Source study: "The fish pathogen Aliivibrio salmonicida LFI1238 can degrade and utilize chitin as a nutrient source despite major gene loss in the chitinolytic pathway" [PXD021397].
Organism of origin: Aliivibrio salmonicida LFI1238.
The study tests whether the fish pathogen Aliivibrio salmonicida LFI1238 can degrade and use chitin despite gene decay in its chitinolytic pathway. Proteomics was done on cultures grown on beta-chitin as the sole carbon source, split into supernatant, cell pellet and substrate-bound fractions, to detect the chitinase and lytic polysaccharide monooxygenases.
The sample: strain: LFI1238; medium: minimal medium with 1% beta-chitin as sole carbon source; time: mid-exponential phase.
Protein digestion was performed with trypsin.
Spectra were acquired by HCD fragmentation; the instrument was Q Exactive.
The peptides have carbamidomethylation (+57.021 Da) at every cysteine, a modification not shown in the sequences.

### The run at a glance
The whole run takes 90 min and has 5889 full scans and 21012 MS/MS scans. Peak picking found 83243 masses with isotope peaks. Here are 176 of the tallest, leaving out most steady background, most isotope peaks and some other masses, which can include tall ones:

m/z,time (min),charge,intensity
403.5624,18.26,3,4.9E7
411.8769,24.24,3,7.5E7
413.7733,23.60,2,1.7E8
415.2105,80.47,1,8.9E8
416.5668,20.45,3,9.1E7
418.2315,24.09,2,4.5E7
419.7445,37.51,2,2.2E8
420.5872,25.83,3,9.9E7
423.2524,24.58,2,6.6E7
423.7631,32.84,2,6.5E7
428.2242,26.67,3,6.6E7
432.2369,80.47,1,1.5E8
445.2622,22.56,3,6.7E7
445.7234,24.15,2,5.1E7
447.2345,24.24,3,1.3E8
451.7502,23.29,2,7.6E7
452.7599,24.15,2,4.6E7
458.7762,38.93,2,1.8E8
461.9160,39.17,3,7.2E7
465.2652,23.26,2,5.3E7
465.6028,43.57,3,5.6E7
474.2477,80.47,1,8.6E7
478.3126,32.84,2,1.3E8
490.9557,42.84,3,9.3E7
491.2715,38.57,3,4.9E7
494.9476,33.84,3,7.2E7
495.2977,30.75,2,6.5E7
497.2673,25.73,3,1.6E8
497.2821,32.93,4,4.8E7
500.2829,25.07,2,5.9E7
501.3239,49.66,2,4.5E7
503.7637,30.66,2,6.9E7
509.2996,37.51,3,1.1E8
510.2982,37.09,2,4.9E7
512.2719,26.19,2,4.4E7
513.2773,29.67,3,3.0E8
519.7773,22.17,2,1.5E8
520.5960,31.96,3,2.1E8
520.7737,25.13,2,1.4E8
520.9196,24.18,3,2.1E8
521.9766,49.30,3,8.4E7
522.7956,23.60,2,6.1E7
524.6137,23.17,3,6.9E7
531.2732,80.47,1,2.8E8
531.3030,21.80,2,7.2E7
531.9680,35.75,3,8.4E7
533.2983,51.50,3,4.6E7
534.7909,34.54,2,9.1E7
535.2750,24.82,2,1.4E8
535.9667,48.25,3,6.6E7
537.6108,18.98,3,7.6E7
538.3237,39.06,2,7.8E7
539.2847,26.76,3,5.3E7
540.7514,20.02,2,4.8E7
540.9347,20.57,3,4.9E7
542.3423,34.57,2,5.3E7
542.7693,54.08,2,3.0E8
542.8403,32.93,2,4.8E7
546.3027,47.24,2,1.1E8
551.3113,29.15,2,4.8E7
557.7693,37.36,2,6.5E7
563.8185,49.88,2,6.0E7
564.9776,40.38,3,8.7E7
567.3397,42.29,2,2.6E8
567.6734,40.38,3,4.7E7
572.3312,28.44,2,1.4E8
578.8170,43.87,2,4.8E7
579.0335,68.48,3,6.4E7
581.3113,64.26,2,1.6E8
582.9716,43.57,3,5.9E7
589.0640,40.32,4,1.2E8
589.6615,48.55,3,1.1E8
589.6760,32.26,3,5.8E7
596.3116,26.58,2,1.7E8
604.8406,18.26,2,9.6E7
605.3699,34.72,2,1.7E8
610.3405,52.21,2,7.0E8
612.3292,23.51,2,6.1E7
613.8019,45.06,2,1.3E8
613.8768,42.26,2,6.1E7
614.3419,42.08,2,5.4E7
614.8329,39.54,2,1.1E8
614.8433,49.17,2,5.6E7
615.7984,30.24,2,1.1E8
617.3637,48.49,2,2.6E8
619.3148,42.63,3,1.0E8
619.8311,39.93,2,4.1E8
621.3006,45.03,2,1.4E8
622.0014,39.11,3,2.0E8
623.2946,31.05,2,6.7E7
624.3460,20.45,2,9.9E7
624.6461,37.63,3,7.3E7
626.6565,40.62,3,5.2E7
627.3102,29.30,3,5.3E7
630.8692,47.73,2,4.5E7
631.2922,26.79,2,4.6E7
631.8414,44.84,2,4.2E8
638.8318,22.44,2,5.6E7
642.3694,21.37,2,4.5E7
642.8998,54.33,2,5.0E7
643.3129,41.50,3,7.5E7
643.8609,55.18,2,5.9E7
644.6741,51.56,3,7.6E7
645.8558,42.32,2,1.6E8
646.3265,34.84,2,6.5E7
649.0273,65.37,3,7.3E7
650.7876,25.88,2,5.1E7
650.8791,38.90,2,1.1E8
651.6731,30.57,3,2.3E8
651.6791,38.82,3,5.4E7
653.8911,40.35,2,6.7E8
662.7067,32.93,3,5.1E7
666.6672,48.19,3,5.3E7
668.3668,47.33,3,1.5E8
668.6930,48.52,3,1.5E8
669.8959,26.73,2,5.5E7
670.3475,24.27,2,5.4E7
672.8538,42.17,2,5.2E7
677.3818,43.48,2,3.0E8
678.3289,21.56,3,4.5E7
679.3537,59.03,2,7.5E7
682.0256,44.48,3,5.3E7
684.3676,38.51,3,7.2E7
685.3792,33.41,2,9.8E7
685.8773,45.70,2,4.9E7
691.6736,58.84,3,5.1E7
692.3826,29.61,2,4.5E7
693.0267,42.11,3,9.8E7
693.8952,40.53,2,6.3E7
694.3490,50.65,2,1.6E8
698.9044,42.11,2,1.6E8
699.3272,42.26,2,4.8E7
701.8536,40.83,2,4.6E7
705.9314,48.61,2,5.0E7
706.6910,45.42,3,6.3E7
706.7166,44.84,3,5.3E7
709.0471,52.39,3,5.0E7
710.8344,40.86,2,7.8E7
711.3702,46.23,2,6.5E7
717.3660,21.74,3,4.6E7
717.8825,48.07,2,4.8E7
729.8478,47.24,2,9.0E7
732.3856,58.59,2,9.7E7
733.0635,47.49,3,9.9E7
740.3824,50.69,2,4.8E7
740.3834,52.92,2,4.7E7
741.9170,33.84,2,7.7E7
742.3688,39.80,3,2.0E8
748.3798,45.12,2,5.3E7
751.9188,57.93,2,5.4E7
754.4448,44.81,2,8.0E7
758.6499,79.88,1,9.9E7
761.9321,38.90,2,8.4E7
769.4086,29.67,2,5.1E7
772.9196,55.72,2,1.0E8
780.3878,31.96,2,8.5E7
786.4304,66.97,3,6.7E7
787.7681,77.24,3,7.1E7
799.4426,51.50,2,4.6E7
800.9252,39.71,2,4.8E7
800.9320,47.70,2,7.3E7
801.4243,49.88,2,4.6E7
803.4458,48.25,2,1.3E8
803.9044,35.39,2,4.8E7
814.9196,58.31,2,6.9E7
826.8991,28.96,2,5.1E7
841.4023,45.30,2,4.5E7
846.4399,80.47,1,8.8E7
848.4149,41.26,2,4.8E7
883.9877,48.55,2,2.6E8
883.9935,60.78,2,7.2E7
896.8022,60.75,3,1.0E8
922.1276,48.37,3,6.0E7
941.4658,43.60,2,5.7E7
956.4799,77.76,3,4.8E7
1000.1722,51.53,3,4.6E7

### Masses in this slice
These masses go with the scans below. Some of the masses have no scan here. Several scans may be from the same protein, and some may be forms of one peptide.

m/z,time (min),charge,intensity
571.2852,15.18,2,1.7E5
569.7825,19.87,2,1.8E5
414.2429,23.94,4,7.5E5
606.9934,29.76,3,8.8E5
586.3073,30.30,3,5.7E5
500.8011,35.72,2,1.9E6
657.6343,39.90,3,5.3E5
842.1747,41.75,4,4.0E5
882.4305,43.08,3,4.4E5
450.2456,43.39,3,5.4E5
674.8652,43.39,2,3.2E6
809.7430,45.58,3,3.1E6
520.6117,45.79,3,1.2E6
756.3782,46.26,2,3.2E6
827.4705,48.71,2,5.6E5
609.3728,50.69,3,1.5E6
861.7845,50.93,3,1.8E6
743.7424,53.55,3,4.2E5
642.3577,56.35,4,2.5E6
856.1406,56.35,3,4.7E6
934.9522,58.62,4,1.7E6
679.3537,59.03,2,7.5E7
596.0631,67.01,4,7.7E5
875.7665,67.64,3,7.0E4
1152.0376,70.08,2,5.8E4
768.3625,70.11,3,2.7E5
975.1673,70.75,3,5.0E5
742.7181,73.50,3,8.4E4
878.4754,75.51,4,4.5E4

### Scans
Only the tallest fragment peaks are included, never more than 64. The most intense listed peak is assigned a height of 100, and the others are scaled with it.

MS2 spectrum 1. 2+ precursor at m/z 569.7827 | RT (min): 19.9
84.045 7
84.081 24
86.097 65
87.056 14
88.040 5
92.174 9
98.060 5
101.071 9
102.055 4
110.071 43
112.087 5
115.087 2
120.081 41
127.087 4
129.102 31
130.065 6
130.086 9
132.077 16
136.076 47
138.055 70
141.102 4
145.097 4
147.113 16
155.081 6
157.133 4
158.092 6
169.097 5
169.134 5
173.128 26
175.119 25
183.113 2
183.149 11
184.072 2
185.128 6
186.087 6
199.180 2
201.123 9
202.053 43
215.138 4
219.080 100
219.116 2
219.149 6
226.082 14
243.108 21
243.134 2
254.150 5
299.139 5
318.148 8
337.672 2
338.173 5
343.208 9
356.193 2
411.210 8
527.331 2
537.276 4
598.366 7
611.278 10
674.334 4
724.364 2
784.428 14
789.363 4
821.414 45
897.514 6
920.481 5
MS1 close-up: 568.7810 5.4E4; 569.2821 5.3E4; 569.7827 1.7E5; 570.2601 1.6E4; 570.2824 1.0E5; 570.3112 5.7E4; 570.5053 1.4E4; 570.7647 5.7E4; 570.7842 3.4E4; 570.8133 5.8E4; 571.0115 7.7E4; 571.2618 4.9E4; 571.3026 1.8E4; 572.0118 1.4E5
Peak labels: {"y1 +R": 175.119, "y5": 611.278, "y6 +I": 724.364, "y7 +P": 821.414, "y7++": 411.210, "y8 +V": 920.481, "b2 +AM[Oxidation]": 219.080, "b3 +V": 318.148, "y1-NH3": 158.092, "b2-CH4SO": 155.081, "b3-CH4SO": 254.150, "imm(E-H2O)": 84.045, "imm(L/I)": 86.097, "imm(E)": 102.055, "imm(R-NH3)": 112.087, "imm(Y)": 136.076}
Suggested sequence: AM[Oxidation]VPIGSYER
Conf.: 99%
From: Na(+)-translocating NADH-quinone reductase subunit A (nqrA, B6EIC3)
Looks chimeric with: NQIGEAAIPAR (2+), giving b2 243.108, y3 343.208, b3 356.193, y5 527.331, y6 598.366, y8 784.428, y9 897.514

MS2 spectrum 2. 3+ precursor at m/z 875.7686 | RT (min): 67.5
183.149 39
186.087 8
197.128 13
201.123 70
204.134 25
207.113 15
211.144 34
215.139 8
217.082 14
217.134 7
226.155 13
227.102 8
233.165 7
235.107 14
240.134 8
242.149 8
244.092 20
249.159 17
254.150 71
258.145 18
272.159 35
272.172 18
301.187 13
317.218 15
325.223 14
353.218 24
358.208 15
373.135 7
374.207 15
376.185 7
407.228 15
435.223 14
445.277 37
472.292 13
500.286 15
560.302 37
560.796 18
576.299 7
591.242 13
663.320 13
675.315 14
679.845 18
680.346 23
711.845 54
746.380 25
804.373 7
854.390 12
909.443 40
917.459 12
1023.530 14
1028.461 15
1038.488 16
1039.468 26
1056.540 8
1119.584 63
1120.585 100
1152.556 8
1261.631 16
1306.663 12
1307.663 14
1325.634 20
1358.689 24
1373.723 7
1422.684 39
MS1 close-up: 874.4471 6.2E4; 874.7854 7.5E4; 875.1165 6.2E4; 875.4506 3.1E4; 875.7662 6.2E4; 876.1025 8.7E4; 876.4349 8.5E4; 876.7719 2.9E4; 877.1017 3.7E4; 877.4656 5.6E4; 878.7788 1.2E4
Peak labels: {"y8": 1028.461, "y11 +PSL": 1325.634, "y11++": 663.320, "y12 +P": 1422.684, "y12++": 711.845, "b2 +AN": 186.087, "b5 +EEF": 591.242, "b10": 1056.540, "y2-H2O": 258.145, "y11-CH4SO": 1261.631, "y12-CH4SO": 1358.689, "y12-CH4SO++": 679.845, "y12-CH4SO++ isotope": 680.346}
Suggested sequence: ANEEFLPGVVFPPSLFM[Oxidation]ETDLEK
Conf.: 90%
From: Glycerol-3-phosphate dehydrogenase [NAD(P)+] (gpsA, B6EN67)

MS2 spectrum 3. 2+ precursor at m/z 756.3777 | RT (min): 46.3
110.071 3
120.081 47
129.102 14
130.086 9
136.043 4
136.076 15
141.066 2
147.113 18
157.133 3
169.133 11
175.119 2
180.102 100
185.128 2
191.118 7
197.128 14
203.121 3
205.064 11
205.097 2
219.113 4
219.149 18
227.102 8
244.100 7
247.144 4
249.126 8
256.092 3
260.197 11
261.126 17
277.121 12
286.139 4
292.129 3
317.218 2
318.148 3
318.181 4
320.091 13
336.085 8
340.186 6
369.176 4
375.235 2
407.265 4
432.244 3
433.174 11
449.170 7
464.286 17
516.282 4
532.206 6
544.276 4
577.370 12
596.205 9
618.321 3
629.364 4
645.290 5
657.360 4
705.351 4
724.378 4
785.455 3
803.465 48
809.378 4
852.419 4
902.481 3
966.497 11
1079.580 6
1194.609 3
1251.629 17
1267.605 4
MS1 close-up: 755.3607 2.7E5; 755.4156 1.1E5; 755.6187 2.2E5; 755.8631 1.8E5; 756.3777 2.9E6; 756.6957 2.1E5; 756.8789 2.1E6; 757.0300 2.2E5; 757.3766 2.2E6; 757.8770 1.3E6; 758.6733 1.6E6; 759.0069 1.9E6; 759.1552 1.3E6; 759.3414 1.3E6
Peak labels: none
Suggested sequence: no reliable match

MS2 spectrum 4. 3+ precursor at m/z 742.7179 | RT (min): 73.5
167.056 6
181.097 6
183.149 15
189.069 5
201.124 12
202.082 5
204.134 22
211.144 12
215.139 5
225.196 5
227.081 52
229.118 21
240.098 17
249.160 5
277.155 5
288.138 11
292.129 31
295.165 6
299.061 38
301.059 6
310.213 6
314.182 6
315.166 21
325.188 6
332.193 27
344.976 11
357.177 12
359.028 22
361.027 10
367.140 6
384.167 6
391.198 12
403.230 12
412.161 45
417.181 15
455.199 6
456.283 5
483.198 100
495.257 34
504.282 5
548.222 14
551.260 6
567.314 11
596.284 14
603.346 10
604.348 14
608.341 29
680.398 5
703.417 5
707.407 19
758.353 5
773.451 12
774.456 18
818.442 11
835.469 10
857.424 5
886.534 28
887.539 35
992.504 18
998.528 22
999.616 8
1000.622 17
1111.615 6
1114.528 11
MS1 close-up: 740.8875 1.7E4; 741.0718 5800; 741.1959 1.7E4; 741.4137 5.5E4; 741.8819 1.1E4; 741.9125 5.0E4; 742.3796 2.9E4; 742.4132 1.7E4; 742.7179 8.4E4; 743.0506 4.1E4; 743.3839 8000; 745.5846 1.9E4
Peak labels: {"y2 +GK": 204.134, "y3 +Q": 332.193, "y4 +Y": 495.257, "y5 +L": 608.341, "y6 +V": 707.407, "y7 +Q": 835.469, "y8 +Y": 998.528, "y9 +I": 1111.615, "b2 +MG": 189.069, "b3 +V": 288.138, "b4 +E": 417.181, "b5 +M": 548.222, "b7 +PI": 758.353, "b8 +V": 857.424, "b10 +EQ": 1114.528, "y3-H2O": 314.182, "y3-NH3": 315.166, "y7-NH3": 818.442, "internal PIV": 310.213, "internal VEQ": 357.177, "internal YQV": 391.198, "internal IYQV": 504.282, "internal PIVEQ": 567.314, "internal PIVEQI": 680.398}
Suggested sequence: MGVEMPIVEQIYQVLYQGK isolated at M+1
Conf.: 99%
From: Glycerol-3-phosphate dehydrogenase [NAD(P)+] (gpsA, B6EN67)

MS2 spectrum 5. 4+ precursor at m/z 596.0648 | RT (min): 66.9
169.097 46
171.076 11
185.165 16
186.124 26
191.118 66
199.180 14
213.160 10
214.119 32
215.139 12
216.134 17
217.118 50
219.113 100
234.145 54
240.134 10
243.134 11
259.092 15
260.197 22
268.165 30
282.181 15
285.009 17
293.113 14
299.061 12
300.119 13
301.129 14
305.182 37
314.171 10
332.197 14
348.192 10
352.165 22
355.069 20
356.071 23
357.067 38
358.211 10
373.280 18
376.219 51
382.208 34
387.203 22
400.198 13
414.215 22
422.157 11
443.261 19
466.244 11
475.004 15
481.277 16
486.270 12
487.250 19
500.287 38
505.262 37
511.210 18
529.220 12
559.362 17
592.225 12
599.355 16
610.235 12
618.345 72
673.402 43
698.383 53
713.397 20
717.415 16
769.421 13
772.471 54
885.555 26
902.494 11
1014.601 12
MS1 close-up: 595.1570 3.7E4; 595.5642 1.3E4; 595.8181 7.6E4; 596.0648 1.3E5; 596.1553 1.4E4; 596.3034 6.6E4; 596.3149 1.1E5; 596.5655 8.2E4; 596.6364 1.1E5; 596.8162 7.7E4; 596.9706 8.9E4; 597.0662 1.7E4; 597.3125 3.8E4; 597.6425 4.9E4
Peak labels: none
Suggested sequence: unassigned
Part of the spectrum fits: STEEYYELVNWLLK (3+), giving y2 260.197, y3 373.280, y4 559.362, b5 610.235, y5 673.402, y6 772.471, y7 885.555, y8 1014.601

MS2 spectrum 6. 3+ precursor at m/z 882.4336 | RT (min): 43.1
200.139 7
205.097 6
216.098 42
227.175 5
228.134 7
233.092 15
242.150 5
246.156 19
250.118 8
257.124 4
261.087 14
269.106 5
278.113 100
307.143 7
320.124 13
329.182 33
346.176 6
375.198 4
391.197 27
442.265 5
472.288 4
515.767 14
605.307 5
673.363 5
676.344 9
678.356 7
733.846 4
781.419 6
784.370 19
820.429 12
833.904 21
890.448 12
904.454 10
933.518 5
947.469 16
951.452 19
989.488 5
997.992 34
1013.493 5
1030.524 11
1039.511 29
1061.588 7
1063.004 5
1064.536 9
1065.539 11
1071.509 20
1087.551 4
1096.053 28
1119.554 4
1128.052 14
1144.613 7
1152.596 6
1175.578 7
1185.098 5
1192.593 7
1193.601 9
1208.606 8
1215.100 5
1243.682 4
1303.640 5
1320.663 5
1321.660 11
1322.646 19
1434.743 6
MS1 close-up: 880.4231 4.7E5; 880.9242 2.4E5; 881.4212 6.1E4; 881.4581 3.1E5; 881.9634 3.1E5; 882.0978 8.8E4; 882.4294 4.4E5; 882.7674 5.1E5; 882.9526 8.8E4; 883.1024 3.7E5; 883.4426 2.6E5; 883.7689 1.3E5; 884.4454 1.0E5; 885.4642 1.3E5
Peak labels: {"y2 +AR": 246.156, "y3 +E": 375.198, "y8": 1030.524, "y8++": 515.767, "y12++": 733.846, "y13++ +T": 784.370, "y14++ +V": 833.904, "y15++ +L": 890.448, "y16++ +N": 947.469, "y17++ +T": 997.992, "y19++ +LM[Oxidation]": 1128.052, "b2 +YN": 278.113, "b3 +I": 391.197, "y8-NH3": 1013.493, "y19-CH4SO++": 1096.053, "y20-H2O++": 1175.578, "b2-NH3": 261.087, "a2": 250.118, "internal NI-CO": 200.139, "internal IL": 227.175, "internal NI": 228.134, "internal QL": 242.150}
Suggested sequence: YNILM[Oxidation]TNLVTSAYDEQLREEAR
Conf.: 99%
From: Outer membrane protein assembly factor BamC (bamC, B6EJT1)
Looks chimeric with: SQLLQQLGTDNEFIR (2+), giving b2 216.098, b3 329.182, b4 442.265, y5 678.356, y8 951.452, y9 1064.536, y10 1192.593

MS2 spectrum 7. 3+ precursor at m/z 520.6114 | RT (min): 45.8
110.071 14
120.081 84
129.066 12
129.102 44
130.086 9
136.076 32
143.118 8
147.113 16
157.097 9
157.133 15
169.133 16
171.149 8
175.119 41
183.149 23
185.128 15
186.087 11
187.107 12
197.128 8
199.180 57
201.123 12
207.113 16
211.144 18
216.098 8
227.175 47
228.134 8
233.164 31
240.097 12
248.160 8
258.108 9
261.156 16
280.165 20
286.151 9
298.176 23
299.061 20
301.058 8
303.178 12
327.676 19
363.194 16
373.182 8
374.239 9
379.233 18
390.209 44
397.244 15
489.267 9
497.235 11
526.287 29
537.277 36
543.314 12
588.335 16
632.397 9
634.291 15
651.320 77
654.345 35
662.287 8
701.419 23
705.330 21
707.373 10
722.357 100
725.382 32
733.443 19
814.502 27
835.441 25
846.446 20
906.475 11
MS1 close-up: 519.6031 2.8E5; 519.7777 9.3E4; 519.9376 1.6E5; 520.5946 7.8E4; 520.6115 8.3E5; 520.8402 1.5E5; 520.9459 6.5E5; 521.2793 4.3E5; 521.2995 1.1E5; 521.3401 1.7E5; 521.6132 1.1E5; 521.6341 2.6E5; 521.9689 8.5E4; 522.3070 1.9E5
Peak labels: {"y1 +R": 175.119, "y2 +Q": 303.178, "y3 +S": 390.209, "y4 +F": 537.277, "y5 +N": 651.320, "y6 +A": 722.357, "y7 +L": 835.441, "y8 +A": 906.475, "b2 +PL": 211.144, "b3 +S": 298.176, "b4 +V": 397.244, "b5 +E": 526.287, "b6 +Q": 654.345, "b7 +A": 725.382, "y2-NH3": 286.151, "y3-NH3": 373.182, "y5-NH3": 634.291, "y6-NH3": 705.330, "b3-H2O": 280.165, "b4-H2O": 379.233, "b7-H2O": 707.373, "a2": 183.149, "internal AL-CO": 157.133, "internal AL": 185.128, "internal AN": 186.087, "internal SV": 187.107, "internal LS": 201.123, "internal SQ": 216.098, "internal EQ-H2O": 240.097, "internal EQ": 258.108, "imm(F)": 120.081}
Suggested sequence: PLSVEQALANFSQR
Conf.: 99%
From: Protein Syd (syd, B6EGG8)
Looks chimeric with: LLILVDLNK (2+), giving y1 147.113, b2 227.175, y2 261.156, y3 374.239, y4 489.267, y5 588.335, y6 701.419, y7 814.502

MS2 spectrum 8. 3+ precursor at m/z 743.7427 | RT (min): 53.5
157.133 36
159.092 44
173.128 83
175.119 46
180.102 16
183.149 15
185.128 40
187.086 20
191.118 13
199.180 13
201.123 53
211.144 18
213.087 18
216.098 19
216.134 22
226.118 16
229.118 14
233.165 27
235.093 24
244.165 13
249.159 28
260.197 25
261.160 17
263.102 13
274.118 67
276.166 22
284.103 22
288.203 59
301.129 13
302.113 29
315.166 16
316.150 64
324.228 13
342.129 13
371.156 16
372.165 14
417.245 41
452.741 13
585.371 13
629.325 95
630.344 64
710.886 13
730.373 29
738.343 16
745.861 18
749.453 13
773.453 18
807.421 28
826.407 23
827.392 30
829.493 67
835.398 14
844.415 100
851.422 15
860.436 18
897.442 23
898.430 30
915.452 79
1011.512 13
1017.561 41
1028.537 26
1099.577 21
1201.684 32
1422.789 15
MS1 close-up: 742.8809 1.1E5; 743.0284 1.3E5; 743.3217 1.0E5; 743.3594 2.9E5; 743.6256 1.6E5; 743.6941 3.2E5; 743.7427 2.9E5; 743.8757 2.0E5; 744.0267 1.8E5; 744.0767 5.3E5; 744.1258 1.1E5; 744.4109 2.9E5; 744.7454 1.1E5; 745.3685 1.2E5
Peak labels: {"y1 +R": 175.119, "y2 +L": 288.203, "y3 +E": 417.245, "y5 +PD": 629.325, "y5++": 315.166, "y6 +T": 730.373, "y7 +N": 844.415, "y8 +A": 915.452, "y9 +L": 1028.537, "y10 +A": 1099.577, "y13 +PIL": 1422.789, "b2 +SL": 201.123, "b3 +D": 316.150, "b7": 807.421, "b8++ +P": 452.741, "b9 +I": 1017.561, "b11 +LA": 1201.684, "y7-H2O": 826.407, "y7-NH3": 827.392, "y8-H2O": 897.442, "y8-NH3": 898.430, "y9-NH3": 1011.512, "a2": 173.128, "internal LA-CO": 157.133, "internal PI-CO": 183.149, "internal LA": 185.128, "internal PI": 211.144, "internal PD": 213.087, "internal NT": 216.098, "internal SK": 216.134, "internal LD": 229.118, "internal PIL": 324.228, "internal PDE": 342.129}
Suggested sequence: SLDISKYPILALANTPDELR
Conf.: 99%
From: 1-deoxy-D-xylulose-5-phosphate synthase (dxs, B6EIA7)

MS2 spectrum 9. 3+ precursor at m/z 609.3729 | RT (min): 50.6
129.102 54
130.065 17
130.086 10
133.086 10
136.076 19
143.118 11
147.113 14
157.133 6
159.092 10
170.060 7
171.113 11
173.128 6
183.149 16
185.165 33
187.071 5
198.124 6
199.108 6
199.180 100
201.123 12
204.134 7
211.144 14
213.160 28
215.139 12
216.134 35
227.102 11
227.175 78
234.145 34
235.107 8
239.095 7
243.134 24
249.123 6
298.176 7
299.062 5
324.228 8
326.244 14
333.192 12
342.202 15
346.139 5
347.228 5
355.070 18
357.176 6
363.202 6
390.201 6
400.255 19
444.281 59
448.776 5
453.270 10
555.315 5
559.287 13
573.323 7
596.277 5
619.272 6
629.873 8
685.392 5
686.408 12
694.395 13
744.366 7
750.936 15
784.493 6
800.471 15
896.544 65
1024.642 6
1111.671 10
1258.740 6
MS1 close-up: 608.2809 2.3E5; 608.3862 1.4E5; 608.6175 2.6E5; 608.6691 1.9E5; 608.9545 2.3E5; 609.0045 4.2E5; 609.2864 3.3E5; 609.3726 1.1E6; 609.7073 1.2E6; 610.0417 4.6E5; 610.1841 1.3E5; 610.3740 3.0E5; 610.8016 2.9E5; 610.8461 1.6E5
Peak labels: {"y1 +K": 147.113, "y2 +S": 234.145, "y3 +L": 347.228, "y4 +P": 444.281, "y5 +E": 573.323, "y6 +L": 686.408, "y8 +PI": 896.544, "y8++": 448.776, "y9 +K": 1024.642, "y10 +S": 1111.671, "y11 +F": 1258.740, "y11++": 629.873, "y12++ +E": 694.395, "y13++ +L": 750.936, "y14++ +V": 800.471, "b2 +LL": 227.175, "b3 +V": 326.244, "y1-H2O": 129.102, "y1-NH3": 130.086, "y2-H2O": 216.134, "y5-H2O": 555.315, "y12-H2O++": 685.392, "a2": 199.180, "internal LS-CO": 173.128, "internal PI-CO": 183.149, "internal LV-CO": 185.165, "internal EP-CO": 199.108, "internal LS": 201.123, "internal PI": 211.144, "internal LV": 213.160, "internal LE-CO": 215.139, "internal EP": 227.102, "internal FS": 235.107, "internal LE": 243.134, "internal PLS": 298.176, "internal PIL": 324.228, "internal VLE": 342.202, "internal FSK": 363.202, "internal LEF": 390.201, "internal PILE": 453.270}
Suggested sequence: LLVLEFSKPILEPLSK
Conf.: 99%
From: Ubiquinone/menaquinone biosynthesis C-methyltransferase UbiE (ubiE, B6EHA4)
Looks chimeric with: LGADFDYADLANPEWK (3+), giving b2 171.113, y2 333.192, b4 357.176, y4 559.287, b6 619.272, y6 744.366

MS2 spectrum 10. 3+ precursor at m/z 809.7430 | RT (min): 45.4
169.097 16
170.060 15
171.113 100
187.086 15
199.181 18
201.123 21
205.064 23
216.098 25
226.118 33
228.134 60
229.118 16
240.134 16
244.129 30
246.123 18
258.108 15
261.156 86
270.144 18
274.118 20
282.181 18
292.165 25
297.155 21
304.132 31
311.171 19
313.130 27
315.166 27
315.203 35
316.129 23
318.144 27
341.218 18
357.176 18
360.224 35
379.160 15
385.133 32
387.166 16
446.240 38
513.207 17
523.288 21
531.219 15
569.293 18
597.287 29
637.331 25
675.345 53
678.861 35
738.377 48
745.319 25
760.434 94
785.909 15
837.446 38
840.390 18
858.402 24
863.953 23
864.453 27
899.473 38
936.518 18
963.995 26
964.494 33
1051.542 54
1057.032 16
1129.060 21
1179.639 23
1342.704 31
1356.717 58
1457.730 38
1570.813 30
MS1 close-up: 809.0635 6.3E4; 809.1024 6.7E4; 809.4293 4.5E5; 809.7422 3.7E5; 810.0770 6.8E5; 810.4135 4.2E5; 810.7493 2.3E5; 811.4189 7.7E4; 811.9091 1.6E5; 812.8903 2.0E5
Peak labels: none
Suggested sequence: not identified

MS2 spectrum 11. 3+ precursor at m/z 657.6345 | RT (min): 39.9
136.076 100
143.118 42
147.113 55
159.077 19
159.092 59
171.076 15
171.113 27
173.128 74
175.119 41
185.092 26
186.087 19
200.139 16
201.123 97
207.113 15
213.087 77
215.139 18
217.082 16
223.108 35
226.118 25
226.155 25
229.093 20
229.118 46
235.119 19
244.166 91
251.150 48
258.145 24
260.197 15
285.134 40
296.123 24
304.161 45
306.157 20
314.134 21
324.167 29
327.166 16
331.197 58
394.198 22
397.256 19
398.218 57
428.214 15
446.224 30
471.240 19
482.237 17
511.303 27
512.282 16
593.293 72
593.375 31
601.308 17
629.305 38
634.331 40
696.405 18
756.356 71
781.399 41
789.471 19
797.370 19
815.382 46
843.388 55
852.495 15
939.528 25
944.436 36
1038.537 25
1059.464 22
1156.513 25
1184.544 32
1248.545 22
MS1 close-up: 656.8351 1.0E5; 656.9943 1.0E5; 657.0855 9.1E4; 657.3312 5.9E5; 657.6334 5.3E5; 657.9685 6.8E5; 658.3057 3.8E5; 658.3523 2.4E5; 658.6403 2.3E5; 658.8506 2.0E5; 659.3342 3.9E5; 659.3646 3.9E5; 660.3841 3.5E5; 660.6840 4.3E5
Peak labels: {"y1 +K": 147.113, "y2 +P": 244.166, "y3 +S": 331.197, "y4 +D": 446.224, "y5 +F": 593.293, "y6 +Y": 756.356, "y7 +S": 843.388, "y8 +T": 944.436, "y9 +D": 1059.464, "y10 +P": 1156.513, "b2 +GT": 159.077, "b5 +SVH": 482.237, "b6 +F": 629.305, "b7 +W": 815.382, "y2-H2O": 226.155, "y4-H2O": 428.214, "b4-H2O": 327.166, "b7-H2O": 797.370, "a6": 601.308, "internal PDT-H2O": 296.123, "internal SVH-H2O": 306.157, "internal PDT": 314.134, "internal SVH": 324.167, "imm(Y)": 136.076, "imm(W)": 159.092}
Suggested sequence: GTSVHFWPDTSYFDSPK
Conf.: 99%
From: DNA topoisomerase 4 subunit B (parE, B6ELZ1)

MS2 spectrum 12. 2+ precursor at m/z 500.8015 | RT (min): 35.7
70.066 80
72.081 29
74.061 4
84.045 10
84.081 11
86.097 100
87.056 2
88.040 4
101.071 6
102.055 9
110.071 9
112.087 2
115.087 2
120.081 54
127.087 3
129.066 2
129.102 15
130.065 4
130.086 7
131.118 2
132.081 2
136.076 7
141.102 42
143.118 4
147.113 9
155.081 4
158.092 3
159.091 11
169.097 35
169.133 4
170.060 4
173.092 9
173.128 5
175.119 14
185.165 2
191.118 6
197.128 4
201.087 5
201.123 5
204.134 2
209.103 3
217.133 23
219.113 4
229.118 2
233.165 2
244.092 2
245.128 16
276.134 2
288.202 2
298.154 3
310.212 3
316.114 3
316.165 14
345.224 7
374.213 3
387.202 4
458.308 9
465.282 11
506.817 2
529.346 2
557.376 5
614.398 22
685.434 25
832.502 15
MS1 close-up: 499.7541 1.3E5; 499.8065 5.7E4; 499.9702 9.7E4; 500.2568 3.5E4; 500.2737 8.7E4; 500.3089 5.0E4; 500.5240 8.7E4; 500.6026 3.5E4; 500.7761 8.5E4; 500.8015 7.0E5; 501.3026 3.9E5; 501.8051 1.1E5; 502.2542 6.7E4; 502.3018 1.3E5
Peak labels: {"y1 +R": 175.119, "y2 +I": 288.202, "y3 +G": 345.224, "y4 +I": 458.308, "y5 +V": 557.376, "y6 +G": 614.398, "y7 +A": 685.434, "y8 +F": 832.502, "y9++ +P": 465.282, "b2 +AP": 169.097, "b3 +F": 316.165, "b4 +A": 387.202, "y1-NH3": 158.092, "b3-H2O": 298.154, "a2": 141.102, "internal AG-CO": 101.071, "internal AG": 129.066, "internal FA-CO": 191.118, "internal PF-CO": 217.133, "internal FA": 219.113, "internal PF": 245.128, "internal FAG": 276.134, "imm(P)": 70.066, "imm(V)": 72.081, "imm(L/I)": 86.097, "imm(R-NH3)": 112.087, "imm(F)": 120.081}
Suggested sequence: APFAGVIGIR
Conf.: 99%
From: Multidrug transporter, HlyD family (VSAL_I0090, B6EP36)

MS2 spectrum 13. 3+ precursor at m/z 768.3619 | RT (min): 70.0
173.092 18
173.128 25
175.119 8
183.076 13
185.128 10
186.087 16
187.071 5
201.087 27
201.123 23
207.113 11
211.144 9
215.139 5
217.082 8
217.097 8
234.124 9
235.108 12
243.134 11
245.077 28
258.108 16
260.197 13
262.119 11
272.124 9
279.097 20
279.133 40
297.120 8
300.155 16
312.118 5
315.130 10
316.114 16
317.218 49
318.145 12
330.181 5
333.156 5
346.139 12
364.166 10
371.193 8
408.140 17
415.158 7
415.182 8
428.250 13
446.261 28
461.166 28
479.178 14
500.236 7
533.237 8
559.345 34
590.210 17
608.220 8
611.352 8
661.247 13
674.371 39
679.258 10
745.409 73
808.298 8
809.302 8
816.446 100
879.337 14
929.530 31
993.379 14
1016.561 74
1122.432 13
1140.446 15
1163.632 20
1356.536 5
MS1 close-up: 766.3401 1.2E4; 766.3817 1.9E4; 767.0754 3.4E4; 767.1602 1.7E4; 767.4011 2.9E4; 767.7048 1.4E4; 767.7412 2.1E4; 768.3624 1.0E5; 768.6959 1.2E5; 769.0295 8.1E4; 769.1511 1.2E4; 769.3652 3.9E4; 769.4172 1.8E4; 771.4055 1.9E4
Peak labels: {"y2 +LK": 260.197, "y3 +G": 317.218, "y4 +E": 446.261, "y5 +I": 559.345, "y6 +D": 674.371, "y7 +A": 745.409, "y8 +A": 816.446, "y9 +L": 929.530, "y10 +S": 1016.561, "y11 +F": 1163.632, "b2 +EA": 201.087, "b4 +YD": 479.178, "b5 +E": 608.220, "b6 +A": 679.258, "b7 +E": 808.298, "b8 +A": 879.337, "b9 +N": 993.379, "b10 +F": 1140.446, "y4-H2O": 428.250, "b2-H2O": 183.076, "b3-H2O": 346.139, "b4-H2O": 461.166, "b5-H2O": 590.210, "b6-H2O": 661.247, "b10-H2O": 1122.432, "b12-H2O": 1356.536, "a2": 173.092, "internal SL-CO": 173.128, "internal LA": 185.128, "internal AN": 186.087, "internal AD": 187.071, "internal SL": 201.123, "internal AY-CO": 207.113, "internal IE-CO": 215.139, "internal DE-CO": 217.082, "internal NF-CO": 234.124, "internal AY": 235.108, "internal IE": 243.134, "internal DE": 245.077, "internal AAD": 258.108, "internal NF": 262.119, "internal AEA": 272.124, "internal YD": 279.097, "internal EAN-H2O": 297.120, "internal ADI": 300.155, "internal EAN": 315.130, "internal DEA": 316.114, "internal ANF": 333.156, "internal LAAD": 371.193, "internal YDE": 408.140, "internal DIEG": 415.182, "b7 isotope": 809.302}
Suggested sequence: EAYDEAEANFFSLAADIEGLK
Conf.: 99%
From: Multidrug transporter, HlyD family (VSAL_I0090, B6EP36)

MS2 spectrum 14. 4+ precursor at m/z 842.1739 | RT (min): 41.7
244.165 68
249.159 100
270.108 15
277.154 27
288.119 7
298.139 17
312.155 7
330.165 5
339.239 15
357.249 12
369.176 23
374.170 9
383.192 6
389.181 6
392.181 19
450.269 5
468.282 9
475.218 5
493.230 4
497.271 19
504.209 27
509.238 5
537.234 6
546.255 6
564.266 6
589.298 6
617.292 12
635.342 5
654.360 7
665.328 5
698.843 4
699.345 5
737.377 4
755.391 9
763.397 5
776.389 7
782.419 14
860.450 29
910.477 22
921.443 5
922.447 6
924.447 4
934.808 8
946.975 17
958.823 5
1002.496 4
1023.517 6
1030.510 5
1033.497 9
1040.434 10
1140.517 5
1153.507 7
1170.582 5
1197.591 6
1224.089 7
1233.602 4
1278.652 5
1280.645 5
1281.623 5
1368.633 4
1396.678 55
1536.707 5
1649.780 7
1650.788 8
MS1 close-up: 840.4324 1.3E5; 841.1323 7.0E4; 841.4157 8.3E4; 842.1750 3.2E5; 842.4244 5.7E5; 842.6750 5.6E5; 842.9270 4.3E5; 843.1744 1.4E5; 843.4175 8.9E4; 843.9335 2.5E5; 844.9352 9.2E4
Peak labels: {"y2 +PK": 244.165, "y3 +I": 357.249, "y5 +YD": 635.342, "y6 +Q": 763.397, "y7 +P": 860.450, "y8 +Y": 1023.517, "y9 +F": 1170.582, "y11 +PE": 1396.678, "y11++": 698.843, "y16++": 946.975, "y23+++": 934.808, "y26+++ +DTA": 1030.510, "b2 +YL": 277.154, "b3 +D": 392.181, "b4 +T": 493.230, "b5 +A": 564.266, "b12++": 737.377, "y3-H2O": 339.239, "y10-H2O": 1281.623, "y17-NH3++": 1002.496, "y20-NH3++": 1224.089, "b3-H2O": 374.170, "b4-H2O": 475.218, "b5-H2O": 546.255, "a2": 249.159, "internal DTA-H2O": 270.108, "internal DTA": 288.119, "internal PAE": 298.139, "internal LDT-H2O": 312.155, "internal LDT": 330.165, "internal PAEA": 369.176, "internal YPQ": 389.181, "internal PLKE": 468.282, "internal PAEAK": 497.271, "internal PQYD": 504.209, "internal PEFY": 537.234, "internal PQYDI": 617.292, "internal PLKEW": 654.360, "internal PLKEWQ": 782.419, "y11++ isotope": 699.345}
Suggested sequence: YLDTAPLKEWQQPAEAKPEFYPQYDIPK
Conf.: 99%
From: Outer membrane protein assembly factor BamC (bamC, B6EJT1)

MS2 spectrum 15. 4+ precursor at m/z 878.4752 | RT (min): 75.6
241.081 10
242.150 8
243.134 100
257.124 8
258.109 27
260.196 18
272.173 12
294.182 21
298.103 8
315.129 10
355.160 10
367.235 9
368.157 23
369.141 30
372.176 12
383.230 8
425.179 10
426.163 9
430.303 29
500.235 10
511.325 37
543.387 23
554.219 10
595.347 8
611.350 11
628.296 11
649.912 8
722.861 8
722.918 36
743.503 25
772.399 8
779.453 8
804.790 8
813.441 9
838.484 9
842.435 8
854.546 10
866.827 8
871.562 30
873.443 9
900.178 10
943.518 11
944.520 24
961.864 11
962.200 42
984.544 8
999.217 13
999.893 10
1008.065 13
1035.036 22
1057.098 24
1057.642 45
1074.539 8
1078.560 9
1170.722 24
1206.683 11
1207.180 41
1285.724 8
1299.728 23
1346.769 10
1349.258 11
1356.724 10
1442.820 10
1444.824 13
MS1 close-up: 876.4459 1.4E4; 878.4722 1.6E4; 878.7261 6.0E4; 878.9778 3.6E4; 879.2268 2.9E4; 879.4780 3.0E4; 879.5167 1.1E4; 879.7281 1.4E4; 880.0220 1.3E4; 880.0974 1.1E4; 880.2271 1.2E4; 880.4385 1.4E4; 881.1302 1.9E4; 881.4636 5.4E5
Peak labels: {"y2 +IK": 260.196, "y4 +GL": 430.303, "y5 +L": 543.387, "y7 +TV": 743.503, "y8 +Q": 871.562, "y9 +W": 1057.642, "y10 +L": 1170.722, "y11++ +K": 649.912, "y16++": 943.518, "y18++ +VK": 1057.098, "y20++ +WL": 1206.683, "y20+++": 804.790, "y22++ +SV": 1299.728, "y22+++": 866.827, "y23++ +V": 1349.258, "y25+++ +GE": 961.864, "b2 +IE": 243.134, "b3 +E": 372.176, "b4 +Q": 500.235, "b5 +Q": 628.296, "internal QQ": 257.124, "internal EQ": 258.109, "internal QGE": 315.129}
Suggested sequence: IEEQQGEVSVWLVKDEDLDKLWQTVLGLIK
Conf.: 99%
From: Outer membrane protein assembly factor BamC (bamC, B6EJT1)

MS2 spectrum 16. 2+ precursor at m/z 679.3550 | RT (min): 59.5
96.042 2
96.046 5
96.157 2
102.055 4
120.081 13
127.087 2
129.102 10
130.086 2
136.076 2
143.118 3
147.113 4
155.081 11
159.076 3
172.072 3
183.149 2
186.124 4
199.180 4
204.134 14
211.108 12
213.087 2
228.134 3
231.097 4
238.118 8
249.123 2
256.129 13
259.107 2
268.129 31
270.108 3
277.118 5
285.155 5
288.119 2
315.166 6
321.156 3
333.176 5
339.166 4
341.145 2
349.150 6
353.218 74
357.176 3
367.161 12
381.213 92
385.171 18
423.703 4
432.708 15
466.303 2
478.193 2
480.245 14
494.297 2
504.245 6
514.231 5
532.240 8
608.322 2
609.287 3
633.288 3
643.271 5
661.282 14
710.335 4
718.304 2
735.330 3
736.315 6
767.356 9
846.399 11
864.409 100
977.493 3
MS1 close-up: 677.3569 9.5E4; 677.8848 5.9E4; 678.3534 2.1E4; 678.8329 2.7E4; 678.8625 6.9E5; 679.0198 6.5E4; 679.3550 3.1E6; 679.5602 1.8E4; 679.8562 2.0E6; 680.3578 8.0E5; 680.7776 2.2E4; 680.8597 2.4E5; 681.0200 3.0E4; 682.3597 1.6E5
Peak labels: none
Suggested sequence: unidentified

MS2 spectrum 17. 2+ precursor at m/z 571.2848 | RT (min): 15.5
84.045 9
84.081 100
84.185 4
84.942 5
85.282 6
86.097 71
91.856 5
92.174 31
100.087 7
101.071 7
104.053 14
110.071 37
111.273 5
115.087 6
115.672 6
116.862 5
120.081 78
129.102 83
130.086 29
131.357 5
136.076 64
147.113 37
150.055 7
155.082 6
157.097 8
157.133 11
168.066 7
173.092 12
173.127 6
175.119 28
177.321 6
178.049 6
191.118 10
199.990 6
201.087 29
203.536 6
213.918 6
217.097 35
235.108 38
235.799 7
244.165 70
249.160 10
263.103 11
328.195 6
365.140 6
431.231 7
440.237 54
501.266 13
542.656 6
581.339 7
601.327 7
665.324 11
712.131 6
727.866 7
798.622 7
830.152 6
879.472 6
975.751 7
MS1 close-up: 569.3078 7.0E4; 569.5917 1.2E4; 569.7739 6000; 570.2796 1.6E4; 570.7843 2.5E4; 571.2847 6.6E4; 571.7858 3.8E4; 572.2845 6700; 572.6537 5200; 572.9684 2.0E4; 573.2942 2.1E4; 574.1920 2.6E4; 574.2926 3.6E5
Peak labels: {"y1 +K": 147.113, "y2 +P": 244.165, "y5 +HSL": 581.339, "y8 +PSN": 879.472, "y8++": 440.237, "b2 +FD": 263.103, "y1-H2O": 129.102, "y1-NH3": 130.086, "y8-H2O++": 431.231, "a2": 235.108, "imm(K-NH3)": 84.081, "imm(L/I)": 86.097, "imm(H)": 110.071, "imm(F)": 120.081}
Suggested sequence: FDPSNHSLPK
Conf.: 55%
From: 1-deoxy-D-xylulose-5-phosphate synthase (dxs, B6EIA7), if the peptide is right

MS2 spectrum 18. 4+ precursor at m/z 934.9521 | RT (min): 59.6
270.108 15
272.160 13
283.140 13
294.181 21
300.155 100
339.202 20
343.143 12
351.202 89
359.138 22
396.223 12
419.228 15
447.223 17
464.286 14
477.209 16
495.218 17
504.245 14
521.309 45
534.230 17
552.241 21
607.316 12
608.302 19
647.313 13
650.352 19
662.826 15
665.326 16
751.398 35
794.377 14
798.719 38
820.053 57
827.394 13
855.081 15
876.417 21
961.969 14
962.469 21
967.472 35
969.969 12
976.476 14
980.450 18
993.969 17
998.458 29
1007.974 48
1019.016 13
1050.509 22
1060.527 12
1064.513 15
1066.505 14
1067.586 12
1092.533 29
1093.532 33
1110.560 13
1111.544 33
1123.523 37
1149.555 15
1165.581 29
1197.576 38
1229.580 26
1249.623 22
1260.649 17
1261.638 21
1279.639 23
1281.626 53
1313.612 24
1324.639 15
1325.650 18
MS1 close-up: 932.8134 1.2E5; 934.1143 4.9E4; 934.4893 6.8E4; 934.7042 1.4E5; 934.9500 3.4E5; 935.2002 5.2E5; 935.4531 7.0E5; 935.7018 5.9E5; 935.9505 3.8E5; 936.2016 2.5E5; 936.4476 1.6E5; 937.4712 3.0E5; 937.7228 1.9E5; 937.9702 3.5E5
Peak labels: none
Suggested sequence: no peptide assigned

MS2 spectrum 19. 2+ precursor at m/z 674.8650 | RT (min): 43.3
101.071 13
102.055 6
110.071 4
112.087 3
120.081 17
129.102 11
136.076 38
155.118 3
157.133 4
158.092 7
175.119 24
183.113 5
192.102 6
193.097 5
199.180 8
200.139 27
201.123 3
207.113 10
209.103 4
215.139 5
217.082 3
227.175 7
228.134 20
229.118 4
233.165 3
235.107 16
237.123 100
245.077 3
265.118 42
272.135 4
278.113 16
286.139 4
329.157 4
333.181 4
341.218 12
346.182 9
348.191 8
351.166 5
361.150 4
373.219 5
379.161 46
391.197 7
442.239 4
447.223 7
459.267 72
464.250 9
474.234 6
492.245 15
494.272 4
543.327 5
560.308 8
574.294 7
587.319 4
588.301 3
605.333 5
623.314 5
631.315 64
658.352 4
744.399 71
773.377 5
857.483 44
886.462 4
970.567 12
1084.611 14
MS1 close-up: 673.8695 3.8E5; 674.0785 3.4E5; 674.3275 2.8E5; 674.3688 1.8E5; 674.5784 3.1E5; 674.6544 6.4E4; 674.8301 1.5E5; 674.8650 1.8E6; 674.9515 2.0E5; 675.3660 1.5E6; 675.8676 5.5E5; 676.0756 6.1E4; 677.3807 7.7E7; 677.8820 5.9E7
Peak labels: {"y1 +R": 175.119, "y3 +GN": 346.182, "y4 +L": 459.267, "y5 +D": 574.294, "y6 +G": 631.315, "y7 +L": 744.399, "y8 +L": 857.483, "y9 +L": 970.567, "y10 +N": 1084.611, "b2 +TY": 265.118, "b3 +N": 379.161, "b4 +L": 492.245, "b5 +L": 605.333, "y1-NH3": 158.092, "y2-NH3": 272.135, "y3-NH3": 329.157, "y4-NH3": 442.239, "b3-H2O": 361.150, "b4-H2O": 474.234, "b5-H2O": 587.319, "b5-NH3": 588.301, "a2": 237.123, "a3": 351.166, "a4": 464.250, "internal LL-CO": 199.180, "internal NL-CO": 200.139, "internal DL-CO": 201.123, "internal LL": 227.175, "internal NL": 228.134, "internal DL": 229.118, "internal YN": 278.113, "internal LGD": 286.139, "internal NLL": 341.218, "internal YNL": 391.197, "imm(R-NH3)": 112.087, "imm(Y)": 136.076}
Suggested sequence: TYNLLLGDLGNR
Conf.: 99%
From: Outer membrane protein assembly factor BamC (bamC, B6EJT1)

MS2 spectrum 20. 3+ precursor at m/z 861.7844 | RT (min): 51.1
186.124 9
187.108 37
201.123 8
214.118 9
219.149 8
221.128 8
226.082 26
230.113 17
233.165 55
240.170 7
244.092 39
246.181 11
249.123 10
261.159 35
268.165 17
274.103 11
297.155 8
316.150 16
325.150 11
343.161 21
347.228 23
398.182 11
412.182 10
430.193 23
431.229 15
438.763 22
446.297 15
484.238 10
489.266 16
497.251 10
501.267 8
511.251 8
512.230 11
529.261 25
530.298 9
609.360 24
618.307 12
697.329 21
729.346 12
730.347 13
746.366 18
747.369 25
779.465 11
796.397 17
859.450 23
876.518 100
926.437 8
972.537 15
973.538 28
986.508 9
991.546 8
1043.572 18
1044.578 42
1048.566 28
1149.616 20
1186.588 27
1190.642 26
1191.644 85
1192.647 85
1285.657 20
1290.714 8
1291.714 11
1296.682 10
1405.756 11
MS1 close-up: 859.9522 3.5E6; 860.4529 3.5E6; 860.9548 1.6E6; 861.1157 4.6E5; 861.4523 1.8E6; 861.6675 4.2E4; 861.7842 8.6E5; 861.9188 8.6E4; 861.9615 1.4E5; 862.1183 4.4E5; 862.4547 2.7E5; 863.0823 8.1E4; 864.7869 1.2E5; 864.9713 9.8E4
Peak labels: none
Suggested sequence: unassigned

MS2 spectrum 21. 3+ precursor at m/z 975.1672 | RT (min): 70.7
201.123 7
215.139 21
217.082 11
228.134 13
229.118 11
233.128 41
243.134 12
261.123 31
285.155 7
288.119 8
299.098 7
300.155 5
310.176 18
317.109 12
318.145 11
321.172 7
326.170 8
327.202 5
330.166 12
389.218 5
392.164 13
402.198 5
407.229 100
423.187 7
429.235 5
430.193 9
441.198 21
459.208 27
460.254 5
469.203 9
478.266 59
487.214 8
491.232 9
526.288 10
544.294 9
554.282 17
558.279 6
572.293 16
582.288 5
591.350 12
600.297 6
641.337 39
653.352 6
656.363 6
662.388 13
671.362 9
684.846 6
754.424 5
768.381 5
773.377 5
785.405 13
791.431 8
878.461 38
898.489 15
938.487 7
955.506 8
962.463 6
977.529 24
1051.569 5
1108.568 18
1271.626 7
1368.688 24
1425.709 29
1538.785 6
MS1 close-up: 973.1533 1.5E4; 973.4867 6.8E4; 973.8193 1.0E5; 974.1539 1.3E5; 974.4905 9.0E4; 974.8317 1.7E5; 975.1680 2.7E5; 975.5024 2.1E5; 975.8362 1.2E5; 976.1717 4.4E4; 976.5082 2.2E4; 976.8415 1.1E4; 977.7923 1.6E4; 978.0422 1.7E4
Peak labels: none
Suggested sequence: no confident match

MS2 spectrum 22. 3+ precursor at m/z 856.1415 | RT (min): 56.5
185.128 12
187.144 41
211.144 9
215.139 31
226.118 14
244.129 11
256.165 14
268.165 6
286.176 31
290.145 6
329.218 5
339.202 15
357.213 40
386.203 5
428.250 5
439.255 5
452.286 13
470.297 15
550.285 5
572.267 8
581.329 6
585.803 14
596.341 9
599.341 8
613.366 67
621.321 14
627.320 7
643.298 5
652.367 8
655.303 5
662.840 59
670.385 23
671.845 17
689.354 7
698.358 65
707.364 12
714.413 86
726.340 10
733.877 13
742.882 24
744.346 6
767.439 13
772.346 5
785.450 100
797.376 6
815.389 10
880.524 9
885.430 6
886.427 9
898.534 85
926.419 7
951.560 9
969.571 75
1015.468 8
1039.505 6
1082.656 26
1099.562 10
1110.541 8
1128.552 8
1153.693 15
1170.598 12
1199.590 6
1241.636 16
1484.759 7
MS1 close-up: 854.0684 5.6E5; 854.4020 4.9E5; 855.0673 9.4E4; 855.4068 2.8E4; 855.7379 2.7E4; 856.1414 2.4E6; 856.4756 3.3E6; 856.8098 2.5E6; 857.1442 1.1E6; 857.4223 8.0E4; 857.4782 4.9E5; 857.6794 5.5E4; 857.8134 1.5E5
Peak labels: {"y2 +DR": 290.145, "y5 +PLL": 613.366, "y6 +T": 714.413, "y7 +A": 785.450, "y8 +I": 898.534, "y9 +A": 969.571, "y10 +L": 1082.656, "y11 +A": 1153.693, "b2 +TI": 215.139, "b3 +A": 286.176, "b4 +A": 357.213, "b5 +I": 470.297, "b6 +E": 599.341, "b11": 1099.562, "b11++": 550.285, "b12 +A": 1170.598, "b12++": 585.803, "b13 +A": 1241.636, "b13++": 621.321, "b14++ +T": 671.845, "b15++ +A": 707.364, "b16 +A": 1484.759, "b16++": 742.882, "y3-NH3": 386.203, "y5-NH3": 596.341, "y7-H2O": 767.439, "y8-H2O": 880.524, "y9-H2O": 951.560, "b3-H2O": 268.165, "b4-H2O": 339.202, "b5-H2O": 452.286, "b6-H2O": 581.329, "b7-H2O": 652.367, "b14-H2O++": 662.840, "b15-H2O++": 698.358, "b16-H2O++": 733.877, "a2": 187.144, "a4": 329.218, "internal IA": 185.128, "internal PL": 211.144, "internal DK": 244.129, "internal IAA": 256.165, "internal PLLD": 439.255}
Suggested sequence: TIAAIEAGDKEAATAALAIATPLLDR
Conf.: 99%
From: Small ribosomal subunit protein bS20 (rpsT, B6EMY3)

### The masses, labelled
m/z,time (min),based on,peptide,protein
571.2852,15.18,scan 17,FDPSNHSLPK (uncertain),"dxs, if the peptide is right"
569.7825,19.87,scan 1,AM[Oxidation]VPIGSYER,nqrA
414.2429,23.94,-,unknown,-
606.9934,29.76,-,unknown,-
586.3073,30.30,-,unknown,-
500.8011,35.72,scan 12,APFAGVIGIR,"Multidrug transporter, HlyD family (B6EP36)"
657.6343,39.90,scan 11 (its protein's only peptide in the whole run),GTSVHFWPDTSYFDSPK,parE (rests on one peptide)
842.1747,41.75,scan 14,YLDTAPLKEWQQPAEAKPEFYPQYDIPK,bamC
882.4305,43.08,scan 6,YNILM[Oxidation]TNLVTSAYDEQLREEAR,bamC
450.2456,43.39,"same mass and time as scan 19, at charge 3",TYNLLLGDLGNR,bamC
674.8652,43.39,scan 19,TYNLLLGDLGNR,bamC
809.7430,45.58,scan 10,unknown,-
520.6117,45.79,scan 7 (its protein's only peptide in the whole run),PLSVEQALANFSQR,syd (rests on one peptide)
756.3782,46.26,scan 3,unknown,-
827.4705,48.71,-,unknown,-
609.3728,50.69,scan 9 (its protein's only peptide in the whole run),LLVLEFSKPILEPLSK,ubiE (rests on one peptide)
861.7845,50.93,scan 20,unknown,-
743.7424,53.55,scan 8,SLDISKYPILALANTPDELR,dxs
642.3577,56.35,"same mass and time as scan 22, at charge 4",TIAAIEAGDKEAATAALAIATPLLDR,rpsT
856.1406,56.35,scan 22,TIAAIEAGDKEAATAALAIATPLLDR,rpsT
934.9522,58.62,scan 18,unknown,-
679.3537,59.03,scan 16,unknown,-
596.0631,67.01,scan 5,unknown,-
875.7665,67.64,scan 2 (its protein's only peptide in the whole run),ANEEFLPGVVFPPSLFM[Oxidation]ETDLEK,gpsA (rests on one peptide)
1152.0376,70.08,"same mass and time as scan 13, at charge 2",EAYDEAEANFFSLAADIEGLK,"Multidrug transporter, HlyD family (B6EP36)"
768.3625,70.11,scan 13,EAYDEAEANFFSLAADIEGLK,"Multidrug transporter, HlyD family (B6EP36)"
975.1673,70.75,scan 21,unknown,-
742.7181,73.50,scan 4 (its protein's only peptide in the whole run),MGVEMPIVEQIYQVLYQGK isolated at M+1,gpsA (rests on one peptide)
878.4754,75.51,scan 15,IEEQQGEVSVWLVKDEDLDKLWQTVLGLIK,bamC

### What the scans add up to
- Scans 2 and 4: 2 peptides of Glycerol-3-phosphate dehydrogenase [NAD(P)+] (gpsA, B6EN67). These scans cover residues 56-78 and 307-325 of its 343 residues.
- Scans 6, 14, 15 and 19: 4 peptides of Outer membrane protein assembly factor BamC (bamC, B6EJT1). These scans cover residues 36-63, 91-120, 191-212 and 296-307 of its 350 residues.
- Scans 12 and 13: 2 peptides of Multidrug transporter, HlyD family (VSAL_I0090, B6EP36). These scans cover residues 138-158 and 168-177 of its 368 residues.